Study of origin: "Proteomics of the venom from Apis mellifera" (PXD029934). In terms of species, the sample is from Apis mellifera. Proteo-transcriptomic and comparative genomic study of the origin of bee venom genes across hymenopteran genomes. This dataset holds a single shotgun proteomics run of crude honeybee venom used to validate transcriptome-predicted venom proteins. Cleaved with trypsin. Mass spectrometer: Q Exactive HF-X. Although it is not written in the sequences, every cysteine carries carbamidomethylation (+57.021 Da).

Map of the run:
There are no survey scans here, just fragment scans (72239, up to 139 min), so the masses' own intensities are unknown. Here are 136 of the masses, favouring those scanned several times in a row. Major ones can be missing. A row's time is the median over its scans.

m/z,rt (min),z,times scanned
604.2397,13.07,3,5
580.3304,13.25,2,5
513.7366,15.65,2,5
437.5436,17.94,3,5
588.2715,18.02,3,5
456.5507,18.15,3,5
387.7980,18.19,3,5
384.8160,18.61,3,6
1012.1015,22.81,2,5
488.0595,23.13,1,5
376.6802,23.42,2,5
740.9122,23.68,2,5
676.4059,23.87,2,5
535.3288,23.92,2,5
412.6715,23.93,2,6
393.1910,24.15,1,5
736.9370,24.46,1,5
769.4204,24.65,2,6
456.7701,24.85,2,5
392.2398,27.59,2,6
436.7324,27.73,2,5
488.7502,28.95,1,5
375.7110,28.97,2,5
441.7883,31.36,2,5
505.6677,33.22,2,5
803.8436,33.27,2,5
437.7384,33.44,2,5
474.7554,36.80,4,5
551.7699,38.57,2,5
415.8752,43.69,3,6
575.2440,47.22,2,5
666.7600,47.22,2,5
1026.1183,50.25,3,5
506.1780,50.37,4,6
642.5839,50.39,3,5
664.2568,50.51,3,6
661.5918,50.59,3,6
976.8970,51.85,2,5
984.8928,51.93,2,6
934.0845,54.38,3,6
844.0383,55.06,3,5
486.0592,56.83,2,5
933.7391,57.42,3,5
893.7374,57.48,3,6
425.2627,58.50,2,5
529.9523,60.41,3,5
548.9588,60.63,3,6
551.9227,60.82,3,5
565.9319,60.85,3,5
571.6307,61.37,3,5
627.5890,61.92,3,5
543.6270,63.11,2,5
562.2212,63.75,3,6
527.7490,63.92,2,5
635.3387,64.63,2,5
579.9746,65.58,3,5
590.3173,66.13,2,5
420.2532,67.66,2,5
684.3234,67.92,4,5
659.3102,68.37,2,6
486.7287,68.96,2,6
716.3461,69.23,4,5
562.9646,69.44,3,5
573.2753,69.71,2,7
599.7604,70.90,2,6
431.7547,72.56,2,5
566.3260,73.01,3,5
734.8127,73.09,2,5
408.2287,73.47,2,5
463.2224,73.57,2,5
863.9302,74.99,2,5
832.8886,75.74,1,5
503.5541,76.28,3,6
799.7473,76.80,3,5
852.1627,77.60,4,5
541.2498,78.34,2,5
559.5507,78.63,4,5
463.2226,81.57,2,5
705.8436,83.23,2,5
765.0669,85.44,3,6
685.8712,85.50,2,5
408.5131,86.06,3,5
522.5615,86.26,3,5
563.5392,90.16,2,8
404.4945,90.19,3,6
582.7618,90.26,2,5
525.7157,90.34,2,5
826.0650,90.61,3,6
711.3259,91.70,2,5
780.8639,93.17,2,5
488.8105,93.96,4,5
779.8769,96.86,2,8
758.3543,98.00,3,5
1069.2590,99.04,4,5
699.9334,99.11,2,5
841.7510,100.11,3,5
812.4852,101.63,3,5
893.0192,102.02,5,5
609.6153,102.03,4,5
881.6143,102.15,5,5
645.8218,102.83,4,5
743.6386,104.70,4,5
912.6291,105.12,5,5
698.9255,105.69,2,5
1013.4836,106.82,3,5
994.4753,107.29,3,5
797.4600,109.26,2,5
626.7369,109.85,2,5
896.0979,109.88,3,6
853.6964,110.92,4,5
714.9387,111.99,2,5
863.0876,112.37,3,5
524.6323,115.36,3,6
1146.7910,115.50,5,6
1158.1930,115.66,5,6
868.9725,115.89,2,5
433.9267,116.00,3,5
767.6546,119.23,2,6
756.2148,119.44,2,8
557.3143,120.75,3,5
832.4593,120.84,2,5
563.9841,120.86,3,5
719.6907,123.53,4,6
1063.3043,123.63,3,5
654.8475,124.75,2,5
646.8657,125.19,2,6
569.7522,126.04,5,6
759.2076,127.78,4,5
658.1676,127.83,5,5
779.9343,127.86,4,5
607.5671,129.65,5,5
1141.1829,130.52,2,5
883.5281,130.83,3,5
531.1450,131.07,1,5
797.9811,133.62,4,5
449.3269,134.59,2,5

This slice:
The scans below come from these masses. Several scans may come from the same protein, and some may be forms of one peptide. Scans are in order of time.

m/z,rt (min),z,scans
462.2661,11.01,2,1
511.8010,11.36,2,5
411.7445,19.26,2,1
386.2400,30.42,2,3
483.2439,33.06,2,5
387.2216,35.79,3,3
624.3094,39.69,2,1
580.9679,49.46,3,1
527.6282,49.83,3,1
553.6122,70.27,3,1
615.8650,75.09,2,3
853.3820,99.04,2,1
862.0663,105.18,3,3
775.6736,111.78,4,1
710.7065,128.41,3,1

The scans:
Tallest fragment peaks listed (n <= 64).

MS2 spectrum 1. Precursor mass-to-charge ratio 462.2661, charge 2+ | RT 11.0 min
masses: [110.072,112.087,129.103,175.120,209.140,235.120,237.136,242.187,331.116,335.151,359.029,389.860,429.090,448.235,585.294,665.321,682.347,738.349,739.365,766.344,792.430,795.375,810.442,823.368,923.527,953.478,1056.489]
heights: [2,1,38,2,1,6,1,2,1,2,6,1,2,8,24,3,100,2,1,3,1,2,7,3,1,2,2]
Proposed sequence: IKPHICR (99%)
Fragment matches: {"Imm-H": 110.072, "Imm-R-NH3": 112.087, "y(1)+": 175.120, "int PH": 235.120, "b(2)+": 242.187, "y(2)+": 335.151, "y(3)+": 448.235, "y(4)+": 585.294, "y(5)-NH3+": 665.321, "y(5)+": 682.347, "y(6)+": 810.442, "prec+": 923.527}

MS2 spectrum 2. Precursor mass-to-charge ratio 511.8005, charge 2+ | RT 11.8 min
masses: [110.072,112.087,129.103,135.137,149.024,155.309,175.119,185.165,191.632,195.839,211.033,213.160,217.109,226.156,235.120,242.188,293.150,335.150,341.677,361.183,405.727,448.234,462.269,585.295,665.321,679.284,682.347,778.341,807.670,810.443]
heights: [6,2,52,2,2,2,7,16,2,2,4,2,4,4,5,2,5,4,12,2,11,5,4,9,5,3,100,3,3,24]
Compared with scan 1, this peptide measures about 99.07 Da heavier. The peaks in common include that scan's y(1)+, y(2)+, y(3)+, y(4)+, y(5)+ and y(6)+.
Proposed sequence: VIKPHICR (99%)
Fragment matches: {"Imm-H": 110.072, "Imm-R-NH3": 112.087, "y(1)+": 175.119, "a(2)+": 185.165, "b(2)+": 213.160, "int KP": 226.156, "int PH": 235.120, "int IK": 242.188, "y(4)++": 293.150, "y(2)+": 335.150, "y(5)++": 341.677, "y(6)++": 405.727, "y(3)+": 448.234, "y(7)++": 462.269, "y(4)+": 585.295, "y(5)-NH3+": 665.321, "y(5)+": 682.347, "y(6)+": 810.443}

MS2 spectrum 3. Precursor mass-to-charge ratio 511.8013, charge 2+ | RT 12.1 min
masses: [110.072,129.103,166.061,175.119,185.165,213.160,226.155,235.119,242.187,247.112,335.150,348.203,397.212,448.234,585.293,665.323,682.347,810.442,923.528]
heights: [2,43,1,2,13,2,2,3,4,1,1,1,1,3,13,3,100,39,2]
Same precursor as scan 2 and at about the same time. The peaks in common include scan 2's b(2)+, y(1)+, y(2)+, y(3)+, y(4)+, y(5)+ and y(6)+.
Proposed sequence: VIKPHICR (99%)
Fragment matches: {"Imm-H": 110.072, "y(1)+": 175.119, "a(2)+": 185.165, "b(2)+": 213.160, "int KP": 226.155, "int PH": 235.119, "int IK": 242.187, "y(2)+": 335.150, "int PHI": 348.203, "y(6)-NH3++": 397.212, "y(3)+": 448.234, "y(4)+": 585.293, "y(5)-NH3+": 665.323, "y(5)+": 682.347, "y(6)+": 810.442, "y(7)+": 923.528}

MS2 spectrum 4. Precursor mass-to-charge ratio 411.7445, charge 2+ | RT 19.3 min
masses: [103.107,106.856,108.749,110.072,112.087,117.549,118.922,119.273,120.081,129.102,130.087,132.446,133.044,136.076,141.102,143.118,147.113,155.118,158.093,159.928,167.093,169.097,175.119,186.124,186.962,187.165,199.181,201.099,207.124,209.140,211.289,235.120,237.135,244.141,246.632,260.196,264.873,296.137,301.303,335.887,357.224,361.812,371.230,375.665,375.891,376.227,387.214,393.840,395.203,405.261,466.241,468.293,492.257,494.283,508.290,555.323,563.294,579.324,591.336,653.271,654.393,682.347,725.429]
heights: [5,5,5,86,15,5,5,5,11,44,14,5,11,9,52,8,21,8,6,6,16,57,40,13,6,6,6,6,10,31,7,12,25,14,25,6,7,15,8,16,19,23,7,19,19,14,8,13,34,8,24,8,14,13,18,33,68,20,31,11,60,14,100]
Proposed sequence: PAVSHAIK (99%)
Fragment matches: {"Imm-H": 110.072, "y(1)-H2O+": 129.102, "y(1)-NH3+": 130.087, "a(2)+": 141.102, "y(1)+": 147.113, "b(2)+": 169.097, "b(5)++": 246.632, "y(2)+": 260.196, "int SHA": 296.137, "int AVSH": 395.203, "y(4)+": 468.293, "b(5)+": 492.257, "y(5)+": 555.323, "b(6)+": 563.294, "y(6)+": 654.393, "y(7)+": 725.429}

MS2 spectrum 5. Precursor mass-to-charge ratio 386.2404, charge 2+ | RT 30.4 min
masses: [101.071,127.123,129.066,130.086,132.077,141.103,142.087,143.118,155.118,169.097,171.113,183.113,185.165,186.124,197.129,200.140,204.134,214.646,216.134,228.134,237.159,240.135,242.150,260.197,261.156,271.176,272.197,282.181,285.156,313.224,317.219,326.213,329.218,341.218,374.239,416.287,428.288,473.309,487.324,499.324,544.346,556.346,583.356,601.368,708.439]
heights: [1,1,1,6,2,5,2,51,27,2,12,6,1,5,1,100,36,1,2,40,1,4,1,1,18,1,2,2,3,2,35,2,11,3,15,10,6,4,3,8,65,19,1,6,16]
Proposed sequence: AVGGLGKLG (99%)
Fragment matches: {"a(2)+": 143.118, "b(2)+": 171.113, "int GK": 186.124, "a(3)+": 200.140, "b(3)+": 228.134, "b(4)+": 285.156, "y(3)+": 317.219, "y(4)+": 374.239, "y(5)+": 487.324, "y(6)+": 544.346, "b(7)+": 583.356, "y(7)+": 601.368}

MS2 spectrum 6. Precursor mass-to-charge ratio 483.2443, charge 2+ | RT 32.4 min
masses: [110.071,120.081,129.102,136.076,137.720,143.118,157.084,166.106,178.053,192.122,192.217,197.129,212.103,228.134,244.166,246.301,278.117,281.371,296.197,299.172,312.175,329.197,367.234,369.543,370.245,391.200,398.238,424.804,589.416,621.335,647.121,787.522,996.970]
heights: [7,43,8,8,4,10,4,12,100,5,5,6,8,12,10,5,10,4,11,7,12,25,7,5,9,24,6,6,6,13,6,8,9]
Proposed sequence: unknown

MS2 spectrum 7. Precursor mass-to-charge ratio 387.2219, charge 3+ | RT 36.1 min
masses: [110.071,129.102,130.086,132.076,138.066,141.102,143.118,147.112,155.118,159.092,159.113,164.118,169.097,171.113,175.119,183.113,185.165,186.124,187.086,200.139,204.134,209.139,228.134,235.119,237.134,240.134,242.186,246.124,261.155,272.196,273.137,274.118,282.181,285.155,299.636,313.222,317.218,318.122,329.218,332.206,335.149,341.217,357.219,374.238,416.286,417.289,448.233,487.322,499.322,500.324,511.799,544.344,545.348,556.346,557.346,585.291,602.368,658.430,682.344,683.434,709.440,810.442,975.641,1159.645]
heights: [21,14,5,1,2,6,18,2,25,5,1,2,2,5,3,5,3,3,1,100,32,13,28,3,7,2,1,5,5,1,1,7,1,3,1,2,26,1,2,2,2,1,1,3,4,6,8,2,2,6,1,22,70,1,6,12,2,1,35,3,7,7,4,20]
Relative to scan 3, this peptide measures about 137.06 Da heavier. Shared peaks include that scan's y(1)+, y(2)+, y(3)+, y(4)+, y(5)+ and y(6)+.
Proposed sequence: HVIKPHICR (99%)
Fragment matches: {"Imm-H": 110.071, "y(1)+": 175.119, "a(2)+": 209.139, "b(2)+": 237.134, "y(2)-NH3+": 318.122, "b(3)-H2O+": 332.206, "y(2)+": 335.149, "y(3)+": 448.233, "y(8)++": 511.799, "y(4)+": 585.291, "y(5)+": 682.344, "y(6)+": 810.442, "prec+": 1159.645}

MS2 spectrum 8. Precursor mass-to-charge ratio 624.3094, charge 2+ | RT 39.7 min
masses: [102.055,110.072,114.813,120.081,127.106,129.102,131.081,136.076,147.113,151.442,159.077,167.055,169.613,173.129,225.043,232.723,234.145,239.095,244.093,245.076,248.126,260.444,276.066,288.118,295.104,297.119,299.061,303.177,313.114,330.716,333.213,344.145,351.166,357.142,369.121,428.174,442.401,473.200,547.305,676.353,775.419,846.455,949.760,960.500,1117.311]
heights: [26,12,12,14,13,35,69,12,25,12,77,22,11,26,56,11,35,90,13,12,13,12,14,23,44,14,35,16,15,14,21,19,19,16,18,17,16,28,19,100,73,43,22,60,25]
Proposed sequence: SAENAVEDVVSK (99%)
Fragment matches: {"Imm-E": 102.055, "y(1)-H2O+": 129.102, "a(2)+": 131.081, "y(1)+": 147.113, "b(2)+": 159.077, "y(2)+": 234.145, "int EN": 244.093, "int ED": 245.076, "b(3)+": 288.118, "y(3)+": 333.213, "int VED": 344.145, "b(5)+": 473.200, "y(5)+": 547.305, "y(6)+": 676.353, "y(7)+": 775.419, "y(8)+": 846.455, "y(9)+": 960.500}

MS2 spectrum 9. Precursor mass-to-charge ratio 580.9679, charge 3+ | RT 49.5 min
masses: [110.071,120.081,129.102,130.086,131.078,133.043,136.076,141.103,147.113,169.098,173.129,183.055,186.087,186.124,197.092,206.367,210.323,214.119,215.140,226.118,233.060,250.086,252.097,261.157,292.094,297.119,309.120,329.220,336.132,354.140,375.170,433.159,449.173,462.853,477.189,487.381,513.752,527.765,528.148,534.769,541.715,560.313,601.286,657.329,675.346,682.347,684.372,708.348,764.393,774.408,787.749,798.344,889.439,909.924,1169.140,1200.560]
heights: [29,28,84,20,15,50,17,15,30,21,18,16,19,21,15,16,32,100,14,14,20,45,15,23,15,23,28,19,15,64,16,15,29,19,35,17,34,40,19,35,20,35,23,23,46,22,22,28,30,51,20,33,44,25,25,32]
Proposed sequence: VNITLSSHDVN[Deamidated]GLSQR (99%)
Fragment matches: {"Imm-H": 110.071, "a(2)+": 186.124, "b(2)-NH3+": 197.092, "b(2)+": 214.119, "y(9)++": 513.752, "y(5)+": 560.313, "y(12)++": 657.329, "y(6)+": 675.346, "y(14)++": 764.393, "y(7)+": 774.408, "y(8)+": 889.439, "y(11)+": 1200.560}

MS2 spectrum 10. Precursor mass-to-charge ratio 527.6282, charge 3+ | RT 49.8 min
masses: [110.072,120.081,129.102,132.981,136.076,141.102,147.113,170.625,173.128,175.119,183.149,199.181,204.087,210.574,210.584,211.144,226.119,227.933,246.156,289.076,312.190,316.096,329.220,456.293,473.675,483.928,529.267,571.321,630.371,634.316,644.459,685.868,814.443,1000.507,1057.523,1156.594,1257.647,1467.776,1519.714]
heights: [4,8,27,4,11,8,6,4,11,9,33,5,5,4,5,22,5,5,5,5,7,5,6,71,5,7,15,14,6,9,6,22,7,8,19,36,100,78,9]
Proposed sequence: LPLTVGGEDKDPIAR (99%)
Fragment matches: {"y(1)+": 175.119, "a(2)+": 183.149, "b(2)+": 211.144, "y(2)+": 246.156, "int PLT": 312.190, "y(4)+": 456.293, "y(10)++": 529.267, "y(5)+": 571.321, "y(13)++": 685.868, "y(7)+": 814.443, "y(9)+": 1000.507, "y(10)+": 1057.523, "y(11)+": 1156.594, "y(12)+": 1257.647, "y(14)+": 1467.776}

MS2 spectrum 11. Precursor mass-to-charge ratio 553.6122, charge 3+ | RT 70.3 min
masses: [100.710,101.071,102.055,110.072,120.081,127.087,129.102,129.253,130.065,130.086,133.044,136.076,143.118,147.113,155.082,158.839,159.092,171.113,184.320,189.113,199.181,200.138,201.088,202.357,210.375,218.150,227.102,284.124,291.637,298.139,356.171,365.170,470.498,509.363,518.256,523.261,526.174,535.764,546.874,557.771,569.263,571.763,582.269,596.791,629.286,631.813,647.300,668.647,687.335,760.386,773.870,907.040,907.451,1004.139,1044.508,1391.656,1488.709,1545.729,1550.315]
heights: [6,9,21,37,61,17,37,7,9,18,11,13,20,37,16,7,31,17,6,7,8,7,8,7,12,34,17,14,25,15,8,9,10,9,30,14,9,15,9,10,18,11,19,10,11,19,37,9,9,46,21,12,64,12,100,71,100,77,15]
Proposed sequence: LGPEAFHFIEGNEAK (99%)
Fragment matches: {"Imm-E": 102.055, "Imm-H": 110.072, "Imm-F": 120.081, "int GP-CO": 127.087, "y(1)-H2O+": 129.102, "y(1)-NH3+": 130.086, "a(2)+": 143.118, "y(1)+": 147.113, "int GP": 155.082, "b(2)+": 171.113, "y(2)-H2O+": 200.138, "int EA": 201.088, "y(2)+": 218.150, "int PE": 227.102, "int GPE": 284.124, "int PEA": 298.139, "int AFH": 356.171, "y(5)+": 518.256, "int PEAFH": 582.269, "y(6)-H2O+": 629.286, "y(11)++": 631.813, "y(6)+": 647.300, "y(12)-H2O++": 687.335, "y(7)+": 760.386, "y(8)+": 907.451, "y(9)+": 1044.508, "y(12)+": 1391.656, "y(13)+": 1488.709, "y(14)+": 1545.729}

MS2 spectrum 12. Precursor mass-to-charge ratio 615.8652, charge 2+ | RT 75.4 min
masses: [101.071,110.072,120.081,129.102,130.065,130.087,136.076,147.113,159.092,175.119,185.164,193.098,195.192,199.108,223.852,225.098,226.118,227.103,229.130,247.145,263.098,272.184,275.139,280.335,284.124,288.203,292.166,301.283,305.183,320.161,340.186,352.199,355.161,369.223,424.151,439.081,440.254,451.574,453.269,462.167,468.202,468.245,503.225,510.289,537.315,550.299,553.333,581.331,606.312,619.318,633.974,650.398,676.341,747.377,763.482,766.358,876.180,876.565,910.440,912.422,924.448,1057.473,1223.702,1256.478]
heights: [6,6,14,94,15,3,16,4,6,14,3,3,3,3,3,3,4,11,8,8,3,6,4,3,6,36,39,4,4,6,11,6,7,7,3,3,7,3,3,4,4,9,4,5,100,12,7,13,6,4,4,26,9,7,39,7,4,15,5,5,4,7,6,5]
Proposed sequence: AGPELLIPAPPR (99%)
Fragment matches: {"a(2)+": 101.071, "y(1)+": 175.119, "b(3)+": 226.118, "int GPE": 284.124, "int PEL": 340.186, "y(3)-NH3+": 352.199, "b(4)+": 355.161, "y(3)+": 369.223, "int PELL": 453.269, "b(5)+": 468.245, "y(5)+": 537.315, "a(6)+": 553.333, "b(6)+": 581.331, "y(6)+": 650.398, "y(7)+": 763.482, "y(8)+": 876.565}

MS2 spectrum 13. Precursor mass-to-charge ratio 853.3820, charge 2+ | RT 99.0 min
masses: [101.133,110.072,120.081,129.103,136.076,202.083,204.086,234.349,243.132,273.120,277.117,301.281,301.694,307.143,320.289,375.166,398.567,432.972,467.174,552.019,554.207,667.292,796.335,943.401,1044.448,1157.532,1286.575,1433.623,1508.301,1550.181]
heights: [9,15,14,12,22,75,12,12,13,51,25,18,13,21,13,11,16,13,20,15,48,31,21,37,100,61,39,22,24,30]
Proposed sequence: SNAFEITFELSCCK (99%)
Fragment matches: {"Imm-F": 120.081, "y(1)-H2O+": 129.103, "b(2)+": 202.083, "int EI": 243.132, "b(3)+": 273.120, "int FE": 277.117, "y(2)+": 307.143, "y(3)+": 467.174, "y(4)+": 554.207, "y(5)+": 667.292, "y(6)+": 796.335, "y(7)+": 943.401, "y(8)+": 1044.448, "y(9)+": 1157.532, "y(10)+": 1286.575}

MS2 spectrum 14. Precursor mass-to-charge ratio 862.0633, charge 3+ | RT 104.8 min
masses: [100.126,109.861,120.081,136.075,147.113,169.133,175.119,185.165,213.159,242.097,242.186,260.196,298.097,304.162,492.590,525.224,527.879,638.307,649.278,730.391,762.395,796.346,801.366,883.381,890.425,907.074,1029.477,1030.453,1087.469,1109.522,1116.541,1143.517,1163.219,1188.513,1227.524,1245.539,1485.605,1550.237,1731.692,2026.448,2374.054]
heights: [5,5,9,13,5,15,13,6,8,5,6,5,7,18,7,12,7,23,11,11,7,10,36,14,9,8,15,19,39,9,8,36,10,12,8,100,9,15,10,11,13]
Proposed sequence: CHNLLYIDNPVGTGFSFTEDER (99%)
Fragment matches: {"Imm-F": 120.081, "Imm-Y": 136.075, "y(1)+": 175.119, "b(2)+": 298.097, "y(2)+": 304.162, "b(4)+": 525.224, "b(5)+": 638.307, "y(5)+": 649.278, "y(6)+": 796.346, "b(6)+": 801.366, "y(7)+": 883.381, "b(8)+": 1029.477, "y(8)+": 1030.453, "y(9)+": 1087.469, "b(9)+": 1143.517, "y(10)+": 1188.513, "y(11)-H2O+": 1227.524, "y(11)+": 1245.539}

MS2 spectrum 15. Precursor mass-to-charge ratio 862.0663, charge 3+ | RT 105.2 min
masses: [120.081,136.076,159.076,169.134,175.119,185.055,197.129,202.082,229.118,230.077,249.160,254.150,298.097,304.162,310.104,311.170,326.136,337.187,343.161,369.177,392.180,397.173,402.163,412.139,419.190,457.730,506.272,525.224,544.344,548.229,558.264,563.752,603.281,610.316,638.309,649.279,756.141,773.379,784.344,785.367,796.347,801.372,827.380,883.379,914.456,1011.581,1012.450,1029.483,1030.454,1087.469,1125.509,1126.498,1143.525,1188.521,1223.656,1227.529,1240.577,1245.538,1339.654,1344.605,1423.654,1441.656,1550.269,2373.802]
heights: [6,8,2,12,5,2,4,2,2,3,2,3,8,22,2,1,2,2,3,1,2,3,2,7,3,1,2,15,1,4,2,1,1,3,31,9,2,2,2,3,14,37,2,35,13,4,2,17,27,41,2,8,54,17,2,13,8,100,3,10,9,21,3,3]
The same precursor as scan 14 and at about the same time. The peaks in common include that scan's y(2)+, y(5)+, y(6)+, y(7)+, y(8)+, y(9)+, y(10)+ and y(11)+.
Proposed sequence: CHNLLYIDNPVGTGFSFTEDER (99%)
Fragment matches: {"Imm-F": 120.081, "Imm-Y": 136.076, "int GT": 159.076, "int PV-CO": 169.134, "y(1)+": 175.119, "int PV": 197.129, "int DN-CO": 202.082, "int ID": 229.118, "int DN": 230.077, "int PVG": 254.150, "b(2)+": 298.097, "y(2)+": 304.162, "int NPV": 311.170, "int IDN": 343.161, "b(6)-H2O++": 392.180, "y(3)-NH3+": 402.163, "b(3)+": 412.139, "y(3)+": 419.190, "b(7)++": 457.730, "b(4)+": 525.224, "y(4)+": 548.229, "b(9)-NH3++": 563.752, "a(5)+": 610.316, "b(5)+": 638.309, "y(5)+": 649.279, "a(6)+": 773.379, "b(6)-NH3+": 784.344, "y(6)+": 796.347, "b(6)+": 801.372, "y(7)+": 883.379, "b(7)+": 914.456, "b(8)-NH3+": 1012.450, "b(8)+": 1029.483, "y(8)+": 1030.454, "y(9)+": 1087.469, "b(9)-H2O+": 1125.509, "b(9)-NH3+": 1126.498, "b(9)+": 1143.525, "y(10)+": 1188.521, "y(11)-H2O+": 1227.529, "b(10)+": 1240.577, "y(11)+": 1245.538, "b(11)+": 1339.654, "y(12)+": 1344.605, "y(13)-H2O+": 1423.654, "y(13)+": 1441.656}

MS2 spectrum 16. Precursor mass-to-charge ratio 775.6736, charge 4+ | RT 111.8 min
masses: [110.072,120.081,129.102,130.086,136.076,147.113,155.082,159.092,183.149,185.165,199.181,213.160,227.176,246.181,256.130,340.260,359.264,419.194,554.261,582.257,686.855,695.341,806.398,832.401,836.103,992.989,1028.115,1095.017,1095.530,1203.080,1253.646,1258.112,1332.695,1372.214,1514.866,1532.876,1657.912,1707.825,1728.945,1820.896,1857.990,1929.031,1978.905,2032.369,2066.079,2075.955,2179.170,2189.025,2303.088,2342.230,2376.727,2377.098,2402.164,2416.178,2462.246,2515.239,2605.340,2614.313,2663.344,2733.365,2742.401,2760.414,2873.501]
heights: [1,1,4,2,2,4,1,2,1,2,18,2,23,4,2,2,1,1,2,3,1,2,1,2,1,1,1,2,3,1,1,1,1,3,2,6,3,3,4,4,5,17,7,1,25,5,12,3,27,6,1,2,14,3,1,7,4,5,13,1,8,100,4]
Proposed sequence: LLLPGTYYIHAEAWGYRPSEPINVIVK (99%)
Fragment matches: {"Imm-H": 110.072, "y(1)-H2O+": 129.102, "y(1)-NH3+": 130.086, "Imm-Y": 136.076, "y(1)+": 147.113, "int PG": 155.082, "Imm-W": 159.092, "int VI-CO": 185.165, "a(2)+": 199.181, "int VI": 213.160, "b(2)+": 227.176, "y(2)+": 246.181, "int PGT": 256.130, "b(3)+": 340.260, "y(3)+": 359.264, "int PGTY": 419.194, "int PGTYY": 582.257, "int PGTYYI": 695.341, "y(14)+": 1657.912, "y(15)+": 1728.945, "y(16)+": 1857.990, "y(17)+": 1929.031, "y(18)+": 2066.079, "y(19)+": 2179.170, "y(20)+": 2342.230, "y(23)+": 2663.344, "y(24)-H2O+": 2742.401, "y(24)+": 2760.414, "y(25)+": 2873.501}

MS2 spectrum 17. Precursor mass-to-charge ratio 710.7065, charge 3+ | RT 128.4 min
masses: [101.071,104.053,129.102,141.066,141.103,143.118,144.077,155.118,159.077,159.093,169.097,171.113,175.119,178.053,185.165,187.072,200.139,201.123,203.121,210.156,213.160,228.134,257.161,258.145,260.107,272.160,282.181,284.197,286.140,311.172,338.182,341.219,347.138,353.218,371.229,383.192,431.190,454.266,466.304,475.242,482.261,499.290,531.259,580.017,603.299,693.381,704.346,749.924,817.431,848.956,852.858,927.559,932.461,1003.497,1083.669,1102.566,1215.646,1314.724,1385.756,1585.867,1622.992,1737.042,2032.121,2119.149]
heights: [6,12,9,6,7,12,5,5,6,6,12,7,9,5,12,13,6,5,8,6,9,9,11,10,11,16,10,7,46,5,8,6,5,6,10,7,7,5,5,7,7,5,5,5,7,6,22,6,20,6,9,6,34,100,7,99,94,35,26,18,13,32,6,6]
Proposed sequence: ADVMQSLAVLVADLTQHYR (99%)
Fragment matches: {"Imm-Q": 101.071, "Imm-M": 104.053, "int AV-CO": 143.118, "a(2)+": 159.077, "int AV": 171.113, "y(1)+": 175.119, "int VL-CO": 185.165, "b(2)+": 187.072, "int SL": 201.123, "int VL": 213.160, "a(3)+": 258.145, "int MQ": 260.107, "int SLA": 272.160, "int LAV": 284.197, "b(3)+": 286.140, "y(2)+": 338.182, "int MQS": 347.138, "int SLAV": 371.229, "y(3)+": 475.242, "y(4)+": 603.299, "y(12)++": 693.381, "y(5)+": 704.346, "y(13)++": 749.924, "y(6)+": 817.431, "y(15)-NH3++": 848.956, "y(7)+": 932.461, "y(8)+": 1003.497, "y(9)+": 1102.566, "y(10)+": 1215.646, "y(11)+": 1314.724, "y(12)+": 1385.756, "y(14)+": 1585.867}

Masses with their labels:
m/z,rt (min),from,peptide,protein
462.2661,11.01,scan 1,IKPHICR,Mast cell degranulating peptide (P01499)
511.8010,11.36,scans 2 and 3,VIKPHICR,Mast cell degranulating peptide (P01499)
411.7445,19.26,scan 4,PAVSHAIK,Venom serine carboxypeptidase (C9WMM5)
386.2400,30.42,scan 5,AVGGLGKLG,"DCD of Homo sapiens, a contaminant"
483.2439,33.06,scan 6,no label,-
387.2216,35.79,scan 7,HVIKPHICR,Mast cell degranulating peptide (P01499)
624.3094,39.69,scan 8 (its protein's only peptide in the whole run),SAENAVEDVVSK,Neuromodulin isoform X1 (A0A7M7LQS4) (rests on one peptide)
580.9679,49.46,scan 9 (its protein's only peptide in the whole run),VNITLSSHDVN[Deamidated]GLSQR,4a-hydroxytetrahydrobiopterin dehydratase (A0A7M7GQ55) (rests on one peptide)
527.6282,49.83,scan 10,LPLTVGGEDKDPIAR,"alpha-1,2-Mannosidase (A0A7M7MGP7)"
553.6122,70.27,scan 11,LGPEAFHFIEGNEAK,"alpha-1,2-Mannosidase (A0A7M7MGP7)"
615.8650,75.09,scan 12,AGPELLIPAPPR,"alpha-1,2-Mannosidase (A0A7M7MGP7)"
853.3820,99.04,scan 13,SNAFEITFELSCCK,Carboxypeptidase D isoform X1 (A0A7M7L386)
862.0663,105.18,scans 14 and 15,CHNLLYIDNPVGTGFSFTEDER,Venom serine carboxypeptidase (C9WMM5)
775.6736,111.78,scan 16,LLLPGTYYIHAEAWGYRPSEPINVIVK,Carboxypeptidase D isoform X1 (A0A7M7L386)
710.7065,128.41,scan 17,ADVMQSLAVLVADLTQHYR,a variant or close relative of Venom serine carboxypeptidase (C9WMM5)

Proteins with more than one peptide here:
- Scans 1, 2, 3 and 7: 3 peptides of Mast cell degranulating peptide (P01499). These scans cover residues 35-43 of its 50 residues.
- Scans 4, 14, 15 and 17: 3 peptides of Venom serine carboxypeptidase (C9WMM5) or of its close relatives.
- Scans 10, 11 and 12: 3 peptides of alpha-1,2-Mannosidase (LOC100576383, A0A7M7MGP7). These scans cover residues 79-90, 179-193 and 520-534 of its 653 residues.
- Scans 13 and 16: 2 peptides of Carboxypeptidase D isoform X1 (LOC724816, A0A7M7L386). These scans cover residues 301-314 and 380-406 of its 1673 residues.